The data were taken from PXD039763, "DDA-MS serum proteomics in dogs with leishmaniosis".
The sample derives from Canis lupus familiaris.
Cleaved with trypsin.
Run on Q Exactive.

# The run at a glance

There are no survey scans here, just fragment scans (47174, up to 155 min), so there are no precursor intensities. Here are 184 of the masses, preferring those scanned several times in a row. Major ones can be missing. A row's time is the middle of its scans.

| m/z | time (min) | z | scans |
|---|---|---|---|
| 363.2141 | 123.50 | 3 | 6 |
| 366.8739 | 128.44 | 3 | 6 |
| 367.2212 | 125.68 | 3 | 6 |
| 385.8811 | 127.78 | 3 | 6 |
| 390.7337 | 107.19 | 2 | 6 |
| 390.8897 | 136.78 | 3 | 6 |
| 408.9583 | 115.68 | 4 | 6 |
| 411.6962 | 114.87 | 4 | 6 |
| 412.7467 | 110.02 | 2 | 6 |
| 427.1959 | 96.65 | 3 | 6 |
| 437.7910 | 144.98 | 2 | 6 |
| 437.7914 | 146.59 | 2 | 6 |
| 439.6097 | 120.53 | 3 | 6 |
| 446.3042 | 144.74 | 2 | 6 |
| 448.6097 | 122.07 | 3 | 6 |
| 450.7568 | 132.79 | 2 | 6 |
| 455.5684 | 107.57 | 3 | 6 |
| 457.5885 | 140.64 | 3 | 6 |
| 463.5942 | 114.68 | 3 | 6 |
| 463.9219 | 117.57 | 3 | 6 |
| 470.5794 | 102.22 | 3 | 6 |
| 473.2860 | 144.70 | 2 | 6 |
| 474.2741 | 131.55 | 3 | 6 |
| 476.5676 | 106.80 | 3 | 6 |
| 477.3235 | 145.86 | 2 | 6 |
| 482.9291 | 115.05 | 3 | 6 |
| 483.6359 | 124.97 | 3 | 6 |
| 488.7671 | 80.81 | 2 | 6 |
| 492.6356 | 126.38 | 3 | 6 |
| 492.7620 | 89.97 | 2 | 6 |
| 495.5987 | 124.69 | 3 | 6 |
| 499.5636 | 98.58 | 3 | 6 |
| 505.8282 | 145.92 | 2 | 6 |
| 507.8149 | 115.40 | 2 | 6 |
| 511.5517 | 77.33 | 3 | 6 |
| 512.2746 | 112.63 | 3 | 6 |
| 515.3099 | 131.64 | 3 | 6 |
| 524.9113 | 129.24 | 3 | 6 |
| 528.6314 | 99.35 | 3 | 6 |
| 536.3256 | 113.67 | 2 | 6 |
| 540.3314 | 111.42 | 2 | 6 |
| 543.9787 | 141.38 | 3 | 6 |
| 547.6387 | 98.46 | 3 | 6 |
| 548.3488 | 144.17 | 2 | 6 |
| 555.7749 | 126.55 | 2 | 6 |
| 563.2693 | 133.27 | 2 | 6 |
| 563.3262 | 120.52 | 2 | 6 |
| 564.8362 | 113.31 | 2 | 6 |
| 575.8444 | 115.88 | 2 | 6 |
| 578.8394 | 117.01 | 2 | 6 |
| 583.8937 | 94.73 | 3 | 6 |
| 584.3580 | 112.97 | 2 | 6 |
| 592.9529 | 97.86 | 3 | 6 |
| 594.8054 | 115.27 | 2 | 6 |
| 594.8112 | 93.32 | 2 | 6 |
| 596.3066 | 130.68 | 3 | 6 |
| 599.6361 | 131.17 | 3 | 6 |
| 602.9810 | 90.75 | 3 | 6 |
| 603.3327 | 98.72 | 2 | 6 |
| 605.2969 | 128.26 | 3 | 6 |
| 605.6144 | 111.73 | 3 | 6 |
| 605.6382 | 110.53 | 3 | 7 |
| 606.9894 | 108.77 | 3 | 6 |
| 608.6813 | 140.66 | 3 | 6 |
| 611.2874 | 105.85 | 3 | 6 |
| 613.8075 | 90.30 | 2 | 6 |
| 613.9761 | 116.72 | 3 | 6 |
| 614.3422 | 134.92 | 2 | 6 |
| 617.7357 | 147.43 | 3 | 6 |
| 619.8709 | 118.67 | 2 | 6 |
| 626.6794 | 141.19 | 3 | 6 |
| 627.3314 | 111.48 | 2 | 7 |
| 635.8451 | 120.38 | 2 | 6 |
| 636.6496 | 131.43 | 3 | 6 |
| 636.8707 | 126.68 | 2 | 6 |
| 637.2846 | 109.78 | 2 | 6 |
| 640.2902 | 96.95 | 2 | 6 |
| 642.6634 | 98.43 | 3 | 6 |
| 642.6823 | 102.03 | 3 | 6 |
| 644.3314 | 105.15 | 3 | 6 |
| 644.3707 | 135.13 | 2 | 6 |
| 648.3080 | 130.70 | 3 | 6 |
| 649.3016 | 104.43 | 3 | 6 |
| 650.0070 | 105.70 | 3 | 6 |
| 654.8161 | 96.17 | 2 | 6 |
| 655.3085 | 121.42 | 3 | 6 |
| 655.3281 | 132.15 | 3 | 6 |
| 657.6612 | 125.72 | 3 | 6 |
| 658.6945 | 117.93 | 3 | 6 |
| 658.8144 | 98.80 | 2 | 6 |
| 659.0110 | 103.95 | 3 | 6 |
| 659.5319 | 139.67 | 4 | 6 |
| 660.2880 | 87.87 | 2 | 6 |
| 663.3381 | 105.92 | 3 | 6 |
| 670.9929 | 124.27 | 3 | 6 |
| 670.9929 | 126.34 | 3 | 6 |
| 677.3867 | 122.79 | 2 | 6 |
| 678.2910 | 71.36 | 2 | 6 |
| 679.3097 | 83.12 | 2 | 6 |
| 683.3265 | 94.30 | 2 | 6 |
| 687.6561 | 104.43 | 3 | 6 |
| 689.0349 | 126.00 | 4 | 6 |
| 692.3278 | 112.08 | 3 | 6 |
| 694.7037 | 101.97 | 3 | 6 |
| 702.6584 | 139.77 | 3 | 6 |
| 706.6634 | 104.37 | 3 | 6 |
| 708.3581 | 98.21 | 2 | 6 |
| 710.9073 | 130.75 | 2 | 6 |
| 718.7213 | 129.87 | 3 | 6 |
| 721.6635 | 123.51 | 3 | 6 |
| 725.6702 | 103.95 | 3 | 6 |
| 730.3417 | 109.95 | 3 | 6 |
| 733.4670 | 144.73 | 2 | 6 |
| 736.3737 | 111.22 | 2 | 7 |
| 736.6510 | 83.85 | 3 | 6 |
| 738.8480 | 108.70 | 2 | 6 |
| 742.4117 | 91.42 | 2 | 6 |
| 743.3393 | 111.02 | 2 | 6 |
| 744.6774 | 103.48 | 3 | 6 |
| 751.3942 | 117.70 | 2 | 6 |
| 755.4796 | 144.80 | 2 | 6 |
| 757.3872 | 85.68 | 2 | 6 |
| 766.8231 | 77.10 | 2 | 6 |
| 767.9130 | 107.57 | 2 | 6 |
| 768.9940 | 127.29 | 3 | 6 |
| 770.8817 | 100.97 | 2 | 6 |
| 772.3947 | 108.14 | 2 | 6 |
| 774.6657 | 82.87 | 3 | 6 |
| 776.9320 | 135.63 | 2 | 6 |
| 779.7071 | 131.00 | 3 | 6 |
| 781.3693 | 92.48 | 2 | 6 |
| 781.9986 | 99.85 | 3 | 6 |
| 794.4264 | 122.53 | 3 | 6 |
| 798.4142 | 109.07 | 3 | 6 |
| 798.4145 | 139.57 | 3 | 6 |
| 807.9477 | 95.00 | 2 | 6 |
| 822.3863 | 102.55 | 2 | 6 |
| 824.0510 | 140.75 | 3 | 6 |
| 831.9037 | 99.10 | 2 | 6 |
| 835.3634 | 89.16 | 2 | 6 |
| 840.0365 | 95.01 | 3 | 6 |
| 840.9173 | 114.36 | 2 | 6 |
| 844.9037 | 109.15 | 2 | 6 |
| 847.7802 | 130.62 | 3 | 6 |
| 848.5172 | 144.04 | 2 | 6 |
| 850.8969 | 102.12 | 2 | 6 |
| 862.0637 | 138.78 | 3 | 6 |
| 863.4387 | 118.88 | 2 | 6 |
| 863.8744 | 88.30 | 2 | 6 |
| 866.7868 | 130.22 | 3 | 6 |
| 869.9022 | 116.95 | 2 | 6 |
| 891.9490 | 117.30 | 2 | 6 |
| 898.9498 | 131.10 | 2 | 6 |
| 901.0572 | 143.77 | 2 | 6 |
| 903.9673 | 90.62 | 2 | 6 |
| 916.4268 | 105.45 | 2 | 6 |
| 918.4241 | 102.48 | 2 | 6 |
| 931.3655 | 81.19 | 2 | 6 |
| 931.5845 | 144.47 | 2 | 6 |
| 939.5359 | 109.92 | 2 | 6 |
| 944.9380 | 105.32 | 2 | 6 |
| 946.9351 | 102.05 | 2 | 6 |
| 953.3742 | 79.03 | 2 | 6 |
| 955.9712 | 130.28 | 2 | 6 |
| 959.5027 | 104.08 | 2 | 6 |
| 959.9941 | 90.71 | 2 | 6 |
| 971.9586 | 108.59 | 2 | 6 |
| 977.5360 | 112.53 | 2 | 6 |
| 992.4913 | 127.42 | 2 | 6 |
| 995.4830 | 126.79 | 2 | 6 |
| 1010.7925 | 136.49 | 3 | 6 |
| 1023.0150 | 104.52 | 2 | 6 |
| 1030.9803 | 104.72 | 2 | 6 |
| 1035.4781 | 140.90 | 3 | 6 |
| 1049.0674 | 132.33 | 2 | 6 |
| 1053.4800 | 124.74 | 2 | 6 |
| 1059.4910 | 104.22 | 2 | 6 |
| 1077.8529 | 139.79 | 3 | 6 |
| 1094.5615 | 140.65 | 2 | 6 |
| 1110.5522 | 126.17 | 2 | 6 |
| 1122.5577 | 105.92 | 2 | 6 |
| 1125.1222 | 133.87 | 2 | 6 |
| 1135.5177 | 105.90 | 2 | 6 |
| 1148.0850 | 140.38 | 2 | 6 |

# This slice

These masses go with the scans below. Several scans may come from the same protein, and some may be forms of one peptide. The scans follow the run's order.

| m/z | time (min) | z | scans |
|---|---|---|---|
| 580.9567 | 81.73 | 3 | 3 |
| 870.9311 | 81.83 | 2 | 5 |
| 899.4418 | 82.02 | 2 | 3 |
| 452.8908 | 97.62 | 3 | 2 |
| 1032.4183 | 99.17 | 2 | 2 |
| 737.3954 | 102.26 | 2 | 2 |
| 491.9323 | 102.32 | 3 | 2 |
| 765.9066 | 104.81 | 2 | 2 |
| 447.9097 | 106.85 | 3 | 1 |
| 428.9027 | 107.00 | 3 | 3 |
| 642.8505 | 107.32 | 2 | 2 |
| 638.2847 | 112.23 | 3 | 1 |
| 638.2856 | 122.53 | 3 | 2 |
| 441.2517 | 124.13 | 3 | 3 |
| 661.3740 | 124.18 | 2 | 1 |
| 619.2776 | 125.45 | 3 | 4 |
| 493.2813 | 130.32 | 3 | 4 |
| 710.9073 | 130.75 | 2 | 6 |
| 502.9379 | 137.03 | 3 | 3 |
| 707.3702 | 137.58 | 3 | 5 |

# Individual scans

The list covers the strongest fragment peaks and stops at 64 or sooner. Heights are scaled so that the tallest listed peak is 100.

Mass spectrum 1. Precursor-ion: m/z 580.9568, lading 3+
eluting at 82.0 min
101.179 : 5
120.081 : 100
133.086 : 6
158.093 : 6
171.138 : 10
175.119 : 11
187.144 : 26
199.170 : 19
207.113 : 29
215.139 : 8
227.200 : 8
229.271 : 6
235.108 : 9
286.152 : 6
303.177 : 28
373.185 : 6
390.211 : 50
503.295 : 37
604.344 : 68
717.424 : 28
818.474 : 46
Matched peaks: 120.081 = imm F | 158.093 = y1-NH3 | 175.119 = y1 | 187.144 = internal-TL-CO | 207.113 = a2 | 215.139 = internal-TL | 235.108 = b2 | 286.152 = y3-NH3 | 303.177 = y3 | 373.185 = y4-NH3 | 390.211 = y4 | 503.295 = y5 | 604.344 = y6 | 717.424 = y7 | 818.474 = y8
Best match: FSGSNSGNTATLTISGAR (90%)
From: Ig-like domain-containing protein (A0A8C0NTD1)

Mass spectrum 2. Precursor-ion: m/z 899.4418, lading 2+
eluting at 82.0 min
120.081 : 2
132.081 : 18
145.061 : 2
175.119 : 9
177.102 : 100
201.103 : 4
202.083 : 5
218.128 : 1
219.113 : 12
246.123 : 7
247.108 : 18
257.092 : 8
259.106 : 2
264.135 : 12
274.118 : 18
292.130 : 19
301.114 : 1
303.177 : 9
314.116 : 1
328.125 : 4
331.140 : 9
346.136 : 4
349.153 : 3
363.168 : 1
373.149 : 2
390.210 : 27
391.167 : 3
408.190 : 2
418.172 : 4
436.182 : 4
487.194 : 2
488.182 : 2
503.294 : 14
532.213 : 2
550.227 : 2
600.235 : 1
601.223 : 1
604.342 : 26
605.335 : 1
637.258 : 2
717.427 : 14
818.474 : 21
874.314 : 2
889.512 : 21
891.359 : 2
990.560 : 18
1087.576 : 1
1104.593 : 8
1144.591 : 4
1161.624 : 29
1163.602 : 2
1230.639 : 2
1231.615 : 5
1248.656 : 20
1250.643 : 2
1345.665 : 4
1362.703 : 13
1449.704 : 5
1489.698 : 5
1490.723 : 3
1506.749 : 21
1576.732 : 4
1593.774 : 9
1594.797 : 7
Compared with scan 1, the neutral mass is about 57.02 Da heavier. The peaks in common include that scan's y1, y3, y4, y5, y6, y7 and y8. Shifted by that mass: scan 1's b2 to 292.130.
Matched peaks: 120.081 = imm F | 145.061 = internal-SG | 175.119 = y1 | 177.102 = a1 | 202.083 = internal-SN | 259.106 = internal-GSN | 264.135 = a2 | 274.118 = b2-H2O | 292.130 = b2 | 303.177 = y3 | 331.140 = b3-H2O | 346.136 = internal-SGSN | 349.153 = b3 | 373.149 = internal-NSGN | 390.210 = y4 | 408.190 = a4 | 418.172 = b4-H2O | 436.182 = b4 | 503.294 = y5 | 532.213 = b5-H2O | 550.227 = b5 | 604.342 = y6 | 637.258 = b6 | 717.427 = y7 | 818.474 = y8 | 889.512 = y9 | 891.359 = b9-H2O | 990.560 = y10 | 1087.576 = y11-NH3 | 1104.593 = y11 | 1144.591 = y12-NH3 | 1161.624 = y12 | 1230.639 = y13-H2O | 1248.656 = y13 | 1345.665 = y14-NH3 | 1362.703 = y14 | 1506.749 = y16 | 1593.774 = y17
Best match: (+57.02)-FSGSNSGNTATLTISGAR (70%)
From: Ig-like domain-containing protein (A0A8C0NTD1), if the peptide is right

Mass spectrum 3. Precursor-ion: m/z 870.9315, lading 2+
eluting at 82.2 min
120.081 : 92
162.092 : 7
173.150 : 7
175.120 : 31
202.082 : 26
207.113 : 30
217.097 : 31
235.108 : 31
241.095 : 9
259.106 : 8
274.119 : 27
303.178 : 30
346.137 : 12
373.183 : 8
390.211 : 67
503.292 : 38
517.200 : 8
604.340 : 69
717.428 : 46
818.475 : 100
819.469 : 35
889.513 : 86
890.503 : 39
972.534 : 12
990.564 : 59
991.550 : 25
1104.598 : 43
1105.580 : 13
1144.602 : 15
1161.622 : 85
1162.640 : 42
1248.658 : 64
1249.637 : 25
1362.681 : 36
The same neutral mass as scan 1, in a different charge state and at about the same time. Recurring here: scan 1's b2, y1, y3, y4, y5, y6, y7 and y8.
Matched peaks: 120.081 = imm F | 175.120 = y1 | 202.082 = internal-SN | 207.113 = a2 | 217.097 = b2-H2O | 235.108 = b2 | 241.095 = internal-GSN-H2O | 259.106 = internal-GSN | 274.119 = b3-H2O | 303.178 = y3 | 346.137 = internal-SGSN | 373.183 = y4-NH3 | 390.211 = y4 | 503.292 = y5 | 604.340 = y6 | 717.428 = y7 | 818.475 = y8 | 889.513 = y9 | 990.564 = y10 | 1104.598 = y11 | 1144.602 = y12-NH3 | 1161.622 = y12 | 1248.658 = y13
Best match: FSGSNSGNTATLTISGAR (99%)
From: Ig-like domain-containing protein (A0A8C0NTD1)

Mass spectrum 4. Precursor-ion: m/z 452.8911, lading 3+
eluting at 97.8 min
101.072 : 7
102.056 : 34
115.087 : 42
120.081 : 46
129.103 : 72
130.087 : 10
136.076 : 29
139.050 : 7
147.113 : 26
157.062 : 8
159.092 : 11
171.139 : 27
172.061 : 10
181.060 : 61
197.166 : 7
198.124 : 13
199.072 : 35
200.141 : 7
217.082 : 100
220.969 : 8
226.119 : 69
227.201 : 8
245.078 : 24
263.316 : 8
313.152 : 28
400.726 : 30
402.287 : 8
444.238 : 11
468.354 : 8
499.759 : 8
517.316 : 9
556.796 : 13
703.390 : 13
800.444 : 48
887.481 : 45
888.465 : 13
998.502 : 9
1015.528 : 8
Matched peaks: 101.072 = imm Q | 102.056 = imm E | 129.103 = y1-H2O | 130.087 = y1-NH3 | 147.113 = y1 | 159.092 = imm W | 198.124 = internal-PQ-CO | 217.082 = a2 | 226.119 = internal-PQ | 245.078 = b2 | 313.152 = internal-PQS | 400.726 = y6^2+ | 402.287 = y3 | 444.238 = y7^2+ | 499.759 = y8-NH3^2+ | 517.316 = y4 | 556.796 = y9^2+ | 703.390 = y5 | 800.444 = y6 | 887.481 = y7 | 998.502 = y8-NH3 | 1015.528 = y8
Best match: DEPQSPWDRVK (99%)
From: Apolipoprotein A-I (APOA1, P02648)

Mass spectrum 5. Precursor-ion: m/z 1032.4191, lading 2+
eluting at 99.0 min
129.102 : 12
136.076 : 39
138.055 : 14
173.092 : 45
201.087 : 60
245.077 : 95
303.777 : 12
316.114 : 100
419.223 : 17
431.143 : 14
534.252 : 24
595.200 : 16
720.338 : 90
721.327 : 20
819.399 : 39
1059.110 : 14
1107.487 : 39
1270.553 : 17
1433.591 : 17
Matched peaks: 129.102 = y1-H2O | 136.076 = imm Y | 173.092 = a2 | 201.087 = b2 | 245.077 = internal-ED | 316.114 = b3 | 419.223 = y4 | 431.143 = internal-DEAD | 534.252 = y5 | 720.338 = y6 | 819.399 = y7 | 1107.487 = y9 | 1270.553 = y10
Best match: AEDEADYYC(+57.02)QVWDNSAK (99%)
From: Ig-like domain-containing protein (A0A8C0NTD1)

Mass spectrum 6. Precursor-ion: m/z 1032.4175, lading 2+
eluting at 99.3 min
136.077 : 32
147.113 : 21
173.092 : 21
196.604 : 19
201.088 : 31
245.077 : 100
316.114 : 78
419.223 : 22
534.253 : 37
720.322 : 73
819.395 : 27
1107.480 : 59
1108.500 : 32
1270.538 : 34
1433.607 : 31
Same precursor as scan 5 and at about the same time. Recurring here: that scan's b2, b3, y4, y5, y6, y7, y9 and y10.
Matched peaks: 136.077 = imm Y | 147.113 = y1 | 173.092 = a2 | 201.088 = b2 | 245.077 = internal-ED | 316.114 = b3 | 419.223 = y4 | 534.253 = y5 | 720.322 = y6 | 819.395 = y7 | 1107.480 = y9 | 1270.538 = y10 | 1433.607 = y11
Best match: AEDEADYYC(+57.02)QVWDNSAK (99%)
From: Ig-like domain-containing protein (A0A8C0NTD1)

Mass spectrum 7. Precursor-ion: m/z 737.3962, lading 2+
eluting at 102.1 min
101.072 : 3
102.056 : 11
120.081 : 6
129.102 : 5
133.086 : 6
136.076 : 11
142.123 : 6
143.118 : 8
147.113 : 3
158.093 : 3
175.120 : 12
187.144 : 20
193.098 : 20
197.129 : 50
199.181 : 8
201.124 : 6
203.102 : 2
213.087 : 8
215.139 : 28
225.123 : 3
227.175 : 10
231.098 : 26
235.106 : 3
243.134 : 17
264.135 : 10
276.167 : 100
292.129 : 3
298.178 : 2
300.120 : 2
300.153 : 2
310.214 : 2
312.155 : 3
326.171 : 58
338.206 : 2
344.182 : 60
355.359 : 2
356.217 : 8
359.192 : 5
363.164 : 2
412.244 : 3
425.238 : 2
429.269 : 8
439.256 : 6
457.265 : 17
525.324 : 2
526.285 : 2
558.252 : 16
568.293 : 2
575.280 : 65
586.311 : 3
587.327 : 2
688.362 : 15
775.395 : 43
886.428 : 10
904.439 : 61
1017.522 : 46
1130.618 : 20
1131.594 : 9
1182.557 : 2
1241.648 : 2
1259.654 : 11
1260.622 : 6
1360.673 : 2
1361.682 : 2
Matched peaks: 102.056 = imm E | 158.093 = y1-NH3 | 175.120 = y1 | 187.144 = a2 | 197.129 = b2-H2O | 199.181 = internal-LL-CO | 201.124 = internal-SL | 203.102 = internal-TE-CO | 213.087 = internal-TE-H2O | 215.139 = b2 | 225.123 = internal-EL-H2O | 227.175 = internal-LL | 231.098 = internal-TE | 243.134 = internal-EL | 276.167 = y2 | 298.178 = internal-SLP | 300.120 = internal-PSD | 326.171 = b3-H2O | 338.206 = internal-ELL-H2O | 344.182 = b3 | 356.217 = internal-ELL | 429.269 = a4 | 439.256 = b4-H2O | 457.265 = b4 | 558.252 = y5-NH3 | 575.280 = y5 | 688.362 = y6 | 775.395 = y7 | 886.428 = y8-H2O | 904.439 = y8 | 1017.522 = y9 | 1241.648 = y11-H2O | 1259.654 = y11
Best match: ITELLESLPSDTR (99%)
From: Serpin family G member 1 (SERPING1, A0A8P0NZC4)

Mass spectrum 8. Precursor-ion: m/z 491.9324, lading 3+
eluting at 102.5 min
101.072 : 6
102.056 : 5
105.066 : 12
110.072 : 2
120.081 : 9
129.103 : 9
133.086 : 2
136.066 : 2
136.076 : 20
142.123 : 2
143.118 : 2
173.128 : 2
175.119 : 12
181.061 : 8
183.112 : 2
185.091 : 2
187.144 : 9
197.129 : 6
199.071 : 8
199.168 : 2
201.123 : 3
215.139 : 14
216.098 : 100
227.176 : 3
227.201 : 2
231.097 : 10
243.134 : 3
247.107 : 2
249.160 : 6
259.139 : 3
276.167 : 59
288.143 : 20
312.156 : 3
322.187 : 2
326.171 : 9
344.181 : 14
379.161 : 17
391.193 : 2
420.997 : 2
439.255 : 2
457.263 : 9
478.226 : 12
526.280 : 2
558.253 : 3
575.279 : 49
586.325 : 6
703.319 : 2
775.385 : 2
The same neutral mass as scan 7, at another charge and at about the same time. Shared peaks include scan 7's b2, b3, b4, y1, y2, y5 and y7.
Matched peaks: 102.056 = imm E | 173.128 = internal-SL-CO | 175.119 = y1 | 183.112 = internal-SL-H2O | 185.091 = internal-PS | 187.144 = a2 | 197.129 = b2-H2O | 201.123 = internal-SL | 215.139 = b2 | 227.176 = internal-LL | 231.097 = internal-TE | 243.134 = internal-EL | 259.139 = y2-NH3 | 276.167 = y2 | 288.143 = y5^2+ | 326.171 = b3-H2O | 344.181 = b3 | 391.193 = y3 | 439.255 = b4-H2O | 457.263 = b4 | 478.226 = y4 | 558.253 = y5-NH3 | 575.279 = y5 | 775.385 = y7
Best match: ITELLESLPSDTR (99%)
From: Serpin family G member 1 (SERPING1, A0A8P0NZC4)

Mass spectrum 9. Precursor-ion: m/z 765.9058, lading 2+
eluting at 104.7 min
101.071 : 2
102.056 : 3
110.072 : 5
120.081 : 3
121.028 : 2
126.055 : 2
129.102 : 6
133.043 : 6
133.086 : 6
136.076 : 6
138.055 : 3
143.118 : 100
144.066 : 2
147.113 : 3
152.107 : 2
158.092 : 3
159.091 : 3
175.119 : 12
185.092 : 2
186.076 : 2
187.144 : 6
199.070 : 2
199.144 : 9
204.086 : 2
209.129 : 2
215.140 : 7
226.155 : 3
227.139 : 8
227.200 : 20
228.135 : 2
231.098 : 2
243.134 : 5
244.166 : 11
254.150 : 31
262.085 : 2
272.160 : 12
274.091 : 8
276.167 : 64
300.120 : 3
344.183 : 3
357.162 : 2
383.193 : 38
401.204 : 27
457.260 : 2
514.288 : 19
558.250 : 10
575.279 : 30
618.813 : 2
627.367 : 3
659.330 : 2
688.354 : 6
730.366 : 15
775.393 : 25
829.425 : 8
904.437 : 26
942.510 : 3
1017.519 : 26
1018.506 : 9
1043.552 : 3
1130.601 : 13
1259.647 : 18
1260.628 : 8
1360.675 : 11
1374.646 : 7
Relative to scan 7, the neutral mass is about 57.02 Da heavier. Shared peaks include scan 7's y1, y2, y5, y6, y7, y8, y9 and y11. Moved by the same mass: that scan's b2 to 272.160, b3 to 401.204, b4 to 514.288.
Matched peaks: 102.056 = imm E | 143.118 = a1 | 158.092 = y1-NH3 | 175.119 = y1 | 185.092 = internal-PS | 215.140 = internal-EL-CO | 231.098 = internal-TE | 243.134 = internal-EL | 244.166 = a2 | 254.150 = b2-H2O | 272.160 = b2 | 276.167 = y2 | 300.120 = internal-PSD | 344.183 = internal-TEL | 383.193 = b3-H2O | 401.204 = b3 | 514.288 = b4 | 558.250 = y5-NH3 | 575.279 = y5 | 627.367 = b5 | 688.354 = y6 | 775.393 = y7 | 904.437 = y8 | 1017.519 = y9 | 1130.601 = y10 | 1259.647 = y11
Best match: (+57.02)-ITELLESLPSDTR (70%)
From: Serpin family G member 1 (SERPING1, A0A8P0NZC4), if the peptide is right

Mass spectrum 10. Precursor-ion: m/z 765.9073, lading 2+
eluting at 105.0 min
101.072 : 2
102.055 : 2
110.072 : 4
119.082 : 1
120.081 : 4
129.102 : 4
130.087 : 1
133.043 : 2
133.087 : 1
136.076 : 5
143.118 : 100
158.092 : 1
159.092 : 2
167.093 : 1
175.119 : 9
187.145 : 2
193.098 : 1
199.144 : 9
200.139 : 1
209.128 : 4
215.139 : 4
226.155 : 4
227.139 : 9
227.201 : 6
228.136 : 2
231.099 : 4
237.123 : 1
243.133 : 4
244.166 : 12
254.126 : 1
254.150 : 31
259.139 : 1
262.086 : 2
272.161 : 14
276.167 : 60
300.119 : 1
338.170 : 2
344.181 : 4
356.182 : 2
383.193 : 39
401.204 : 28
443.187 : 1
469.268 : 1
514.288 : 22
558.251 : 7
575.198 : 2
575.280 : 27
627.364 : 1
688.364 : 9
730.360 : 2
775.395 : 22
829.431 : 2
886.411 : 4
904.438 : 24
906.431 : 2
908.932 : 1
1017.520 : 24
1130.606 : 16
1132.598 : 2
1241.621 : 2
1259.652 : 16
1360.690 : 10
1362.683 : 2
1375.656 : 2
Compared with scan 7, this peptide measures about 57.02 Da heavier. Recurring here: that scan's y1, y2, y5, y6, y7, y8, y9 and y11. Shifted by that mass: scan 7's b2 to 272.161, b3 to 401.204, b4 to 514.288.
Matched peaks: 102.055 = imm E | 143.118 = a1 | 158.092 = y1-NH3 | 175.119 = y1 | 215.139 = internal-EL-CO | 231.099 = internal-TE | 243.133 = internal-EL | 244.166 = a2 | 254.150 = b2-H2O | 259.139 = y2-NH3 | 272.161 = b2 | 276.167 = y2 | 300.119 = internal-PSD | 344.181 = internal-TEL | 383.193 = b3-H2O | 401.204 = b3 | 514.288 = b4 | 558.251 = y5-NH3 | 575.280 = y5 | 688.364 = y6 | 775.395 = y7 | 904.438 = y8 | 1017.520 = y9 | 1130.606 = y10 | 1259.652 = y11 | 1360.690 = y12
Best match: (+57.02)-ITELLESLPSDTR (85%)
From: Serpin family G member 1 (SERPING1, A0A8P0NZC4)

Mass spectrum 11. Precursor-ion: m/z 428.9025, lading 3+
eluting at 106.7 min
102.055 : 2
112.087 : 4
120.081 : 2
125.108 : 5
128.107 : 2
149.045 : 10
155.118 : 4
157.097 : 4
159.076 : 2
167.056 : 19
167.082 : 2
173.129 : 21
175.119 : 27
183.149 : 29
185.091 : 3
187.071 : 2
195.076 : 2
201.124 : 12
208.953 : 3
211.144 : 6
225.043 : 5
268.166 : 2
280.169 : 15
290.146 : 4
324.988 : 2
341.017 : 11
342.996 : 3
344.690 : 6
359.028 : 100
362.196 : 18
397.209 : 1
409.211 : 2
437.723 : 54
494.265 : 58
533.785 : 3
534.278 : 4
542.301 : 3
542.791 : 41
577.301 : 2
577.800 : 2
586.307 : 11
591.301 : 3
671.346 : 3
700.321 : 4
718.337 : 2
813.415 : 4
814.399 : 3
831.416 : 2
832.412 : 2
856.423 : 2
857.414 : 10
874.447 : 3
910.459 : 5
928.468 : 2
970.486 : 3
Matched peaks: 102.055 = imm E | 112.087 = imm R-NH3 | 157.097 = internal-SP-CO | 159.076 = internal-GE-CO | 167.082 = internal-SP-H2O | 173.129 = a2 | 175.119 = y1 | 183.149 = internal-PL-CO | 185.091 = internal-SP | 187.071 = internal-GE | 201.124 = b2 | 211.144 = internal-PL | 268.166 = internal-PLG | 280.169 = y4^2+ | 290.146 = y2 | 344.690 = y5^2+ | 362.196 = y9^3+ | 397.209 = internal-PLGE | 409.211 = y6^2+ | 437.723 = y7^2+ | 494.265 = y8^2+ | 533.785 = y9-H2O^2+ | 534.278 = y9-NH3^2+ | 542.301 = y4-NH3 | 542.791 = y9^2+ | 577.301 = y10-H2O^2+ | 577.800 = y10-H2O^2+ isotope | 586.307 = y10^2+ | 671.346 = y5-NH3 | 856.423 = y7-H2O | 857.414 = y7-NH3
Best match: LSPLGEELRDR (99%)
From: a variant or close relative of Apolipoprotein A-I (APOA1, P02648)

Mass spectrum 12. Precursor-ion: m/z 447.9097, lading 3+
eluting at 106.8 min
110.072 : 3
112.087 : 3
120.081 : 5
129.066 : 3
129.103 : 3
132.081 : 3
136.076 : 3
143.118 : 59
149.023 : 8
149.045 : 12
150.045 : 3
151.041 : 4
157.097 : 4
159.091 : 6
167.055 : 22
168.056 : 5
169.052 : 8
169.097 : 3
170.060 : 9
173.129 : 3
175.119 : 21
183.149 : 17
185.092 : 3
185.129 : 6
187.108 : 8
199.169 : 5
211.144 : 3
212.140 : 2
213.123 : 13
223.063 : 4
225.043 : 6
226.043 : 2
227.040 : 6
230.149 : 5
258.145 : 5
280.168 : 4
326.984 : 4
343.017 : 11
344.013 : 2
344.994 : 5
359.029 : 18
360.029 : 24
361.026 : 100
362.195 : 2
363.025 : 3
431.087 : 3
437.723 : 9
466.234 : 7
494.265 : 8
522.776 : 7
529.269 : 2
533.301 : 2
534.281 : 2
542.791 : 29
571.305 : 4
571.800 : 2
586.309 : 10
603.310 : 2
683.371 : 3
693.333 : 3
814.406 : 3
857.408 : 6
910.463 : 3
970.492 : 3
Matched peaks: 112.087 = imm R-NH3 | 143.118 = a1 | 175.119 = y1 | 230.149 = a2 | 258.145 = b2 | 280.168 = y4^2+ | 362.195 = y9^3+ | 437.723 = y7^2+ | 494.265 = y8^2+ | 534.281 = y9-NH3^2+ | 542.791 = y9^2+ | 586.309 = y10^2+ | 857.408 = y7-NH3 | 970.492 = y8-NH3
Best match: (+57.02)-LSPLGEELRDR (40%)
From: a variant or close relative of Apolipoprotein A-I (APOA1, P02648), if the peptide is right

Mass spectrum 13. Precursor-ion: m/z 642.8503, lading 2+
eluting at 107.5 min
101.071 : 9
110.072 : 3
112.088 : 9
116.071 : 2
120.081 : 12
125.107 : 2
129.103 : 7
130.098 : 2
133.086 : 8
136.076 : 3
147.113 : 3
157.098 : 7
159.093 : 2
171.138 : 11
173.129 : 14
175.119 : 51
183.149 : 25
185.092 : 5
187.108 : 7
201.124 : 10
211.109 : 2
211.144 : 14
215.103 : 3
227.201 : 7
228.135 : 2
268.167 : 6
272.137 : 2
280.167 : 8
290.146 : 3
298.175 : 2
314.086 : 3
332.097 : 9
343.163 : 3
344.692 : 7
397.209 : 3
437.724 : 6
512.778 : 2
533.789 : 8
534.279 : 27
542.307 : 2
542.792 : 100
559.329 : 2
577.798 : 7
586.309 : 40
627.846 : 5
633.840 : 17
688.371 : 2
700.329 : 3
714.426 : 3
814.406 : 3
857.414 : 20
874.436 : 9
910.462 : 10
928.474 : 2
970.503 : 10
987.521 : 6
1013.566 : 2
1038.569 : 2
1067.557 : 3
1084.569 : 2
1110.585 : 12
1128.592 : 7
The same neutral mass as scan 11, at another charge. Shared peaks include scan 11's b2, y1, y2, y5^2+, y7^2+, y9^2+ and y10^2+.
Matched peaks: 112.088 = imm R-NH3 | 157.098 = internal-SP-CO | 173.129 = a2 | 175.119 = y1 | 183.149 = internal-PL-CO | 185.092 = internal-SP | 201.124 = b2 | 211.144 = internal-PL | 268.167 = internal-PLG | 272.137 = y2-H2O | 280.167 = b3-H2O | 290.146 = y2 | 298.175 = b3 | 344.692 = y5^2+ | 397.209 = internal-PLGE | 437.724 = y7^2+ | 533.789 = y9-H2O^2+ | 534.279 = y9-NH3^2+ | 542.307 = y4-NH3 | 542.792 = y9^2+ | 559.329 = y4 | 577.798 = y10-NH3^2+ | 586.309 = y10^2+ | 633.840 = parent-H2O^2+ | 688.371 = y5 | 857.414 = y7-NH3 | 874.436 = y7 | 970.503 = y8-NH3 | 987.521 = y8 | 1067.557 = y9-NH3 | 1084.569 = y9 | 1110.585 = b10
Best match: LSPLGEELRDR (99%)
From: a variant or close relative of Apolipoprotein A-I (APOA1, P02648)

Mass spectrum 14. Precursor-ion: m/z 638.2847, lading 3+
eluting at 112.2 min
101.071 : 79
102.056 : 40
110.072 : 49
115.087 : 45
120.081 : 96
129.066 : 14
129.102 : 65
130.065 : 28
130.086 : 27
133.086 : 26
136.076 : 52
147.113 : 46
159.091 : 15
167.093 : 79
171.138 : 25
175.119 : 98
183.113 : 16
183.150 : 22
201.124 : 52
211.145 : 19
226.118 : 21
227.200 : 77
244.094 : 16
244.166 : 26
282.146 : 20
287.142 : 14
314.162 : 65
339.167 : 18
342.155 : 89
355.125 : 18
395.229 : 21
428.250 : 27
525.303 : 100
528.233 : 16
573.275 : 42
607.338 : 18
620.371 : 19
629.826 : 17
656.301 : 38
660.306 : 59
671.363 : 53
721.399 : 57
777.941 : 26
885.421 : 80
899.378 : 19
Matched peaks: 101.071 = imm Q | 102.056 = imm E | 110.072 = imm H | 120.081 = imm F | 159.091 = imm W | 167.093 = a1 | 175.119 = y1 | 226.118 = internal-PQ | 244.094 = internal-QD | 287.142 = y4^2+ | 314.162 = a2 | 342.155 = b2 | 528.233 = b3 | 573.275 = y4 | 656.301 = b4 | 660.306 = y5 | 885.421 = y7 | 899.378 = b6
Best match: H(+57.02)FWQQDEPQSPWDR (45%) or (+57.02)-HFWQQDEPQSPWDR (30%)
Too few site-determining ions to place the modification firmly.
From: Apolipoprotein A-I (APOA1, P02648), if the peptide is right

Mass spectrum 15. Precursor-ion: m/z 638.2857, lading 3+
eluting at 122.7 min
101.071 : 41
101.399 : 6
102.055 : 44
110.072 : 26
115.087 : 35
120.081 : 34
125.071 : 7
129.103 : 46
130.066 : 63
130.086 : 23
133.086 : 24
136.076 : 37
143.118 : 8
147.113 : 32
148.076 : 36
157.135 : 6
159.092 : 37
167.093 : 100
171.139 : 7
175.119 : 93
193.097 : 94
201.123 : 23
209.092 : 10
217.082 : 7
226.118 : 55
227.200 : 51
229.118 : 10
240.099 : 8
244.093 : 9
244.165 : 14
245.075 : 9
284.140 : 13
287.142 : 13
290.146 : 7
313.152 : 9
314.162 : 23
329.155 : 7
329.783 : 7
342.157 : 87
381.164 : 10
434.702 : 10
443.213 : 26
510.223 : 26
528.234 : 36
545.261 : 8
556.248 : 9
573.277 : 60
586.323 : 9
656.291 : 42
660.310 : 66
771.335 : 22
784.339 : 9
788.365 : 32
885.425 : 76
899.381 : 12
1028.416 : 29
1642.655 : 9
Matched peaks: 101.071 = imm Q | 102.055 = imm E | 110.072 = imm H | 120.081 = imm F | 159.092 = imm W | 167.093 = a1 | 175.119 = y1 | 217.082 = internal-DE-CO | 226.118 = internal-PQ | 244.093 = internal-QD | 245.075 = internal-DE | 284.140 = internal-PW | 287.142 = y4^2+ | 290.146 = y2 | 313.152 = internal-PQS | 314.162 = a2 | 342.157 = b2 | 434.702 = y7-NH3^2+ | 443.213 = y7^2+ | 510.223 = b3-H2O | 528.234 = b3 | 556.248 = y4-NH3 | 573.277 = y4 | 656.291 = b4 | 660.310 = y5 | 771.335 = y6-NH3 | 784.339 = b5 | 788.365 = y6 | 885.425 = y7 | 899.381 = b6 | 1028.416 = b7
Best match: (+57.02)-HFWQQDEPQSPWDR (40%) or H(+57.02)FWQQDEPQSPWDR (35%)
Too few site-determining ions to place the modification firmly.
From: Apolipoprotein A-I (APOA1, P02648), if the peptide is right

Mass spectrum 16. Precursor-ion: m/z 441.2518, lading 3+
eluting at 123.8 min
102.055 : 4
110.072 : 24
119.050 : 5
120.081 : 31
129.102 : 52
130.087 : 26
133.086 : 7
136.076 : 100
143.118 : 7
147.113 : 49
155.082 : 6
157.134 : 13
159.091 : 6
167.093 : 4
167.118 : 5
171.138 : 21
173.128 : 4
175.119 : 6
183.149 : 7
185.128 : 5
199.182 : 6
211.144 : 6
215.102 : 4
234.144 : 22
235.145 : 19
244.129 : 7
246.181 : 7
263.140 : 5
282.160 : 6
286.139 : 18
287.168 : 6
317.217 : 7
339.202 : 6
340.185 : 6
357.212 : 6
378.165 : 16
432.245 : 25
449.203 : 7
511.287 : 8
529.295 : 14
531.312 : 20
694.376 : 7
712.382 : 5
Matched peaks: 129.102 = y1-H2O | 130.087 = y1-NH3 | 136.076 = imm Y | 147.113 = y1 | 157.134 = internal-LA-CO | 185.128 = internal-LA | 215.102 = internal-VD | 235.145 = internal-VY-CO | 244.129 = b2 | 246.181 = y2 | 263.140 = internal-VY | 286.139 = internal-VDA | 317.217 = y3 | 339.202 = b3-H2O | 340.185 = b3-NH3 | 357.212 = b3 | 378.165 = internal-YVD | 432.245 = y4 | 449.203 = internal-YVDA | 511.287 = b5-H2O | 529.295 = b5 | 531.312 = y5 | 694.376 = y6
Best match: KDLATVYVDAVK (99%)
From: Apolipoprotein A-I (APOA1, P02648)

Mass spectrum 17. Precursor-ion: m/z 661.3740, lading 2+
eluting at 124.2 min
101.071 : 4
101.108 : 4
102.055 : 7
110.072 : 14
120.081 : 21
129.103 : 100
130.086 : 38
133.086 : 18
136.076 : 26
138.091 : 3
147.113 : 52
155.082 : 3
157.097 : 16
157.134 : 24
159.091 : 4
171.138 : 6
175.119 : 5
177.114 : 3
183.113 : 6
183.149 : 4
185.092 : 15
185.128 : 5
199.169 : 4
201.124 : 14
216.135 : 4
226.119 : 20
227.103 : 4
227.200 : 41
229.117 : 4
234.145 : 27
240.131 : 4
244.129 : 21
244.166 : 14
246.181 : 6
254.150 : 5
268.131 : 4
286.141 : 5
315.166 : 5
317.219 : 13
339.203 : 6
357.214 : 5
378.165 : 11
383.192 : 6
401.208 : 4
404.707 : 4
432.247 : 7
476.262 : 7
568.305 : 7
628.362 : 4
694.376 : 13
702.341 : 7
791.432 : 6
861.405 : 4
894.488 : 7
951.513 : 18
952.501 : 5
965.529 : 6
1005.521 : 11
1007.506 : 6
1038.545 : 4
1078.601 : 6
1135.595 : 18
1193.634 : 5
Same neutral mass as scan 16, at another charge and at about the same time. Recurring here: that scan's b2, b3, y1, y2, y3, y4 and y6.
Matched peaks: 101.108 = a1 | 129.103 = y1-H2O | 130.086 = y1-NH3 | 136.076 = imm Y | 147.113 = y1 | 216.135 = a2 | 226.119 = b2-H2O | 227.103 = b2-NH3 | 244.129 = b2 | 246.181 = y2 | 286.141 = internal-VDA | 317.219 = y3 | 339.203 = b3-H2O | 357.214 = b3 | 378.165 = internal-YVD | 432.247 = y4 | 628.362 = b6 | 694.376 = y6 | 791.432 = b7 | 894.488 = y8 | 965.529 = y9 | 1005.521 = b9 | 1078.601 = y10 | 1193.634 = y11
Best match: KDLATVYVDAVK (99%)
From: Apolipoprotein A-I (APOA1, P02648)

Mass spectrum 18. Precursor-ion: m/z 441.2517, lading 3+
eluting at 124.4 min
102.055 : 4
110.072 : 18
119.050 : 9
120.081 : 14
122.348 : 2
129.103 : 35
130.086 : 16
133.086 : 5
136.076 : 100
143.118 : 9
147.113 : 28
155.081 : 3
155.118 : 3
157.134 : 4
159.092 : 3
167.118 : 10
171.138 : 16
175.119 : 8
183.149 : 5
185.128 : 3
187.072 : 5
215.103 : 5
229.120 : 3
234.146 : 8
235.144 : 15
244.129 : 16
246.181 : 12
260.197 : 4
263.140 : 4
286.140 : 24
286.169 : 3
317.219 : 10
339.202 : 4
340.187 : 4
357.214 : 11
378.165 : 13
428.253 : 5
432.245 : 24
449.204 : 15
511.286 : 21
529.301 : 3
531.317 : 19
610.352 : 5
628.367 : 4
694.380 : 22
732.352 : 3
The same neutral mass as scan 17, in a different charge state and at about the same time. Recurring here: that scan's b2, b3, b6, y1, y2, y3, y4 and y6.
Matched peaks: 129.103 = y1-H2O | 130.086 = y1-NH3 | 136.076 = imm Y | 147.113 = y1 | 157.134 = internal-LA-CO | 185.128 = internal-LA | 187.072 = internal-DA | 215.103 = internal-VD | 229.120 = internal-DL | 235.144 = internal-VY-CO | 244.129 = b2 | 246.181 = y2 | 263.140 = internal-VY | 286.140 = internal-VDA | 317.219 = y3 | 339.202 = b3-H2O | 340.187 = b3-NH3 | 357.214 = b3 | 378.165 = internal-YVD | 428.253 = b4 | 432.245 = y4 | 449.204 = internal-YVDA | 511.286 = b5-H2O | 529.301 = b5 | 531.317 = y5 | 610.352 = b6-H2O | 628.367 = b6 | 694.380 = y6
Best match: KDLATVYVDAVK (99%)
From: Apolipoprotein A-I (APOA1, P02648)

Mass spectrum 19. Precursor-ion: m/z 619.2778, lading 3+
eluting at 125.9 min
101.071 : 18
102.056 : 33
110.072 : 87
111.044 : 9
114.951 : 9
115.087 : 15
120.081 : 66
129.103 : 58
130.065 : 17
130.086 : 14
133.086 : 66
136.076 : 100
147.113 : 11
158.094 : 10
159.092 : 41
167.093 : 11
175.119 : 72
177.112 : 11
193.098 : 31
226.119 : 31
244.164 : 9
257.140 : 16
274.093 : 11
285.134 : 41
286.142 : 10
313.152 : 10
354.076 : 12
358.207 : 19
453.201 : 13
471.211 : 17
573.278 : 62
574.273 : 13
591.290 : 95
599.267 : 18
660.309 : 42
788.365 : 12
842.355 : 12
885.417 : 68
Matched peaks: 101.071 = imm Q | 102.056 = imm E | 110.072 = imm H | 120.081 = imm F | 158.094 = y1-NH3 | 159.092 = imm W | 175.119 = y1 | 226.119 = internal-PQ | 257.140 = a2 | 285.134 = b2 | 313.152 = internal-PQS | 453.201 = b3-H2O | 471.211 = b3 | 573.278 = y4 | 599.267 = b4 | 660.309 = y5 | 788.365 = y6 | 842.355 = b6 | 885.417 = y7
Best match: HFWQQDEPQSPWDR (99%)
From: Apolipoprotein A-I (APOA1, P02648)

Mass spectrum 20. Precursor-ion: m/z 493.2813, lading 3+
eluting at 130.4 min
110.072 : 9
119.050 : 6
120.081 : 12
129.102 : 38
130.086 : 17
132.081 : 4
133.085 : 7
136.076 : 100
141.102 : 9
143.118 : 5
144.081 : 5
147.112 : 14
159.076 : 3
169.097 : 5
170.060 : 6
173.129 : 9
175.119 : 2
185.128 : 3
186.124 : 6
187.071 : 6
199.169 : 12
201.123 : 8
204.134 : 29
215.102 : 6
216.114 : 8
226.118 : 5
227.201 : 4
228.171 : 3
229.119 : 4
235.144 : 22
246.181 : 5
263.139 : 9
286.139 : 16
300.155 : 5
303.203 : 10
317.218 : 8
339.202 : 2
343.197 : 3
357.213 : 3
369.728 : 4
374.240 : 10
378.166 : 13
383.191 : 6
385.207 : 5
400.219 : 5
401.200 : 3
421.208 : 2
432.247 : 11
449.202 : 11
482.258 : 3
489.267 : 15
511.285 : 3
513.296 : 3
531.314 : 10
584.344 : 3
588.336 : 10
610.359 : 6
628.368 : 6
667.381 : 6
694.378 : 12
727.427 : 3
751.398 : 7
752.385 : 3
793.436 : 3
Compared with scan 16, the neutral mass is about 156.09 Da heavier. The peaks in common include scan 16's y1, y2, y3, y4, y5 and y6. Moved by the same mass: that scan's b2 to 400.219 (b3 here).
Matched peaks: 129.102 = a1 | 130.086 = y1-NH3 | 136.076 = imm Y | 147.112 = y1 | 159.076 = internal-DA-CO | 173.129 = internal-TV-CO | 185.128 = internal-LA | 187.071 = internal-DA | 201.123 = internal-TV | 215.102 = internal-VD | 228.171 = y2-H2O | 229.119 = internal-DL | 235.144 = internal-VY-CO | 246.181 = y2 | 263.139 = internal-VY | 286.139 = internal-VDA | 300.155 = internal-DLA | 317.218 = y3 | 343.197 = b6^2+ | 357.213 = internal-KDL | 378.166 = internal-YVD | 383.191 = b3-NH3 | 385.207 = internal-VDAV | 400.219 = b3 | 432.247 = y4 | 449.202 = internal-YVDA | 531.314 = y5 | 584.344 = b5 | 667.381 = b6-H2O | 694.378 = y6 | 793.436 = y7
Best match: (+57.02)-VKDLATVYVDAVK (50%) or VKD(+57.02)LATVYVDAVK (15%)
Too few site-determining ions to place the modification firmly.
From: Apolipoprotein A-I (APOA1, P02648), if the peptide is right

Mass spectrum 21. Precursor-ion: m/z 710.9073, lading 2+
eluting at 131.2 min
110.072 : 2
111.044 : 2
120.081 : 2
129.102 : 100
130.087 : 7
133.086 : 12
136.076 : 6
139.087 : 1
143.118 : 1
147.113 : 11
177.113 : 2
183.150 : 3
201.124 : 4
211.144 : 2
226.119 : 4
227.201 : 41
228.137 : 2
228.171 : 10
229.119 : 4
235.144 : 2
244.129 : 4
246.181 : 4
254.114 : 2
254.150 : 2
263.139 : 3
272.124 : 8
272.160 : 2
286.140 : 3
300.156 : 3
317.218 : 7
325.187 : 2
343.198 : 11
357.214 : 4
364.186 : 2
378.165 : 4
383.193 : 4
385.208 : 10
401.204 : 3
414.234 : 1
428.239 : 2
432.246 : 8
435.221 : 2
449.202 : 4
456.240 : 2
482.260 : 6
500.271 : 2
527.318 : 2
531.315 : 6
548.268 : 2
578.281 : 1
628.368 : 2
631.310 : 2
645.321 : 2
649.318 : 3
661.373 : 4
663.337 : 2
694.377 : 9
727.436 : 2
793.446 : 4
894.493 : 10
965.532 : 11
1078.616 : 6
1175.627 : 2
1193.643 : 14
Compared with scan 16, this peptide measures about 99.07 Da heavier. The peaks in common include that scan's y1, y2, y3, y4, y5 and y6. Moved by the same mass: that scan's b2 to 343.198 (b3 here), b5 to 628.368 (b6 here).
Matched peaks: 129.102 = y1-H2O | 130.087 = y1-NH3 | 136.076 = imm Y | 147.113 = y1 | 211.144 = b2-NH3 | 228.171 = b2 | 246.181 = y2 | 254.150 = internal-ATV-H2O | 272.160 = internal-ATV | 286.140 = internal-VDA | 300.156 = internal-DLA | 317.218 = y3 | 325.187 = b3-H2O | 343.198 = b3 | 357.214 = internal-KDL | 364.186 = internal-TVY | 378.165 = internal-YVD | 385.208 = internal-VDAV | 401.204 = internal-DLAT | 414.234 = y4-H2O | 432.246 = y4 | 435.221 = internal-ATVY | 449.202 = internal-YVDA | 527.318 = b5 | 531.315 = y5 | 628.368 = b6 | 661.373 = y12^2+ | 694.377 = y6 | 727.436 = b7 | 793.446 = y7 | 894.493 = y8 | 965.532 = y9 | 1078.616 = y10 | 1175.627 = b11 | 1193.643 = y11
Best match: VKDLATVYVDAVK (99%)
From: Apolipoprotein A-I (APOA1, P02648)

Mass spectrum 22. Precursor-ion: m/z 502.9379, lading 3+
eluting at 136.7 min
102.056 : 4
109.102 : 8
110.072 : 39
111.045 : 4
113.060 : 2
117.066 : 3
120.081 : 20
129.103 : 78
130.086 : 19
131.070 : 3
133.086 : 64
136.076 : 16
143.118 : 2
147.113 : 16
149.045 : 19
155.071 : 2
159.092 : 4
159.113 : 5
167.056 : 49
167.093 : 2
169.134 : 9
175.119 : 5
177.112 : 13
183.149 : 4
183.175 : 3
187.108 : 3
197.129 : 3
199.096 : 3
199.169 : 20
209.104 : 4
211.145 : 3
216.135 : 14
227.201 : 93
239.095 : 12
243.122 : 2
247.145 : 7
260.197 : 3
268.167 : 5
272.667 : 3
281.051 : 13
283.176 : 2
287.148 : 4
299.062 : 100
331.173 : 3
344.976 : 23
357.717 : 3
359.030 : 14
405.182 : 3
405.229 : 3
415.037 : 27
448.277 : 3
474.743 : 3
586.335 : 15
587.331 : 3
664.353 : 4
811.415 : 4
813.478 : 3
Matched peaks: 110.072 = imm H | 120.081 = imm F | 129.103 = y1-H2O | 130.086 = y1-NH3 | 136.076 = imm Y | 147.113 = y1 | 260.197 = y2 | 448.277 = y4 | 474.743 = y8^2+ | 664.353 = y6 | 811.415 = y7
Best match: KYPVAHFTDSTLK (99%)
From: Serpin family G member 1 (SERPING1, A0A8P0NZC4)

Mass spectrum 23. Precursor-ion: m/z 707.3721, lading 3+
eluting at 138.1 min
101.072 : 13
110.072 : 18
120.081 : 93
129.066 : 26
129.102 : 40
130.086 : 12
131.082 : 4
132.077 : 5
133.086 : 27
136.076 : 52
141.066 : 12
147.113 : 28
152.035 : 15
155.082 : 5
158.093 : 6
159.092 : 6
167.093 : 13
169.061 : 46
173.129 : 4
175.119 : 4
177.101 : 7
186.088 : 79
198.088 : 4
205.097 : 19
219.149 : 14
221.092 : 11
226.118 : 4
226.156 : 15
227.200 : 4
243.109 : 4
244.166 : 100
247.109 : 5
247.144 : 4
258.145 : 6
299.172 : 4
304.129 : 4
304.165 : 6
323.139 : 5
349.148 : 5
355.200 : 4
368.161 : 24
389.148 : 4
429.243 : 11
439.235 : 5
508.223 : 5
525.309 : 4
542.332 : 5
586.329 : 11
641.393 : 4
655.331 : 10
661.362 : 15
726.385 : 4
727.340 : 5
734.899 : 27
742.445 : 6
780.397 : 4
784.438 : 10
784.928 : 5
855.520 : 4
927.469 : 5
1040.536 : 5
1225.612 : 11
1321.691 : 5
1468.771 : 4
Matched peaks: no ion series assigned
Best match: unidentified

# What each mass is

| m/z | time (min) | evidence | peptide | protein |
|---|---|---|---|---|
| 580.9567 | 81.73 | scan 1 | FSGSNSGNTATLTISGAR | Ig-like domain-containing protein (A0A8C0NTD1) |
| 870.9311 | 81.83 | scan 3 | FSGSNSGNTATLTISGAR | Ig-like domain-containing protein (A0A8C0NTD1) |
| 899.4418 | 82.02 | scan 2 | (+57.02)-FSGSNSGNTATLTISGAR (uncertain) | Ig-like domain-containing protein (A0A8C0NTD1), if the peptide is right |
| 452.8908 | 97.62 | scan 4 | DEPQSPWDRVK | APOA1 |
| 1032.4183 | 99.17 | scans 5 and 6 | AEDEADYYC(+57.02)QVWDNSAK | Ig-like domain-containing protein (A0A8C0NTD1) |
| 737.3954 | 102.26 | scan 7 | ITELLESLPSDTR | SERPING1 |
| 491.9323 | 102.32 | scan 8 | ITELLESLPSDTR | SERPING1 |
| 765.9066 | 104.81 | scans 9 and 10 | (+57.02)-ITELLESLPSDTR | SERPING1 |
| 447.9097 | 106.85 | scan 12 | (+57.02)-LSPLGEELRDR (only a guess) | a variant or close relative of APOA1, if the peptide is right |
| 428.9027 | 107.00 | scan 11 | LSPLGEELRDR | a variant or close relative of APOA1 |
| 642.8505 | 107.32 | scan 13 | LSPLGEELRDR | a variant or close relative of APOA1 |
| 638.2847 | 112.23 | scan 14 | H(+57.02)FWQQDEPQSPWDR (only a guess) | APOA1, if the peptide is right |
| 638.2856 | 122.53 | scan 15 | (+57.02)-HFWQQDEPQSPWDR (only a guess) | APOA1, if the peptide is right |
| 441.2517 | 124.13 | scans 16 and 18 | KDLATVYVDAVK | APOA1 |
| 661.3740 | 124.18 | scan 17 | KDLATVYVDAVK | APOA1 |
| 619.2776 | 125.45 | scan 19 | HFWQQDEPQSPWDR | APOA1 |
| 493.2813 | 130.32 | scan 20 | (+57.02)-VKDLATVYVDAVK (uncertain) | APOA1, if the peptide is right |
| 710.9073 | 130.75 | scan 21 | VKDLATVYVDAVK | APOA1 |
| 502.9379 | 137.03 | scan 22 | KYPVAHFTDSTLK | SERPING1 |
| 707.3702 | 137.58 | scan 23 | not assigned | - |

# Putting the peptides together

- Scans 1, 3, 5 and 6: 2 peptides of Ig-like domain-containing protein (A0A8C0NTD1). These scans cover residues 84-118 of its 159 residues. Scan 2 may belong here too.
- Scans 4, 11, 13, 16, 17, 18, 19 and 21: 5 peptides of Apolipoprotein A-I (APOA1, P02648) or of its close relatives. Scans 12, 14, 15 and 20 may belong here too.
- Scans 7, 8, 10 and 22: 2 peptides of Serpin family G member 1 (SERPING1, A0A8P0NZC4). These scans cover residues 402-414 and 457-469 of its 628 residues. Scan 9 may belong here too.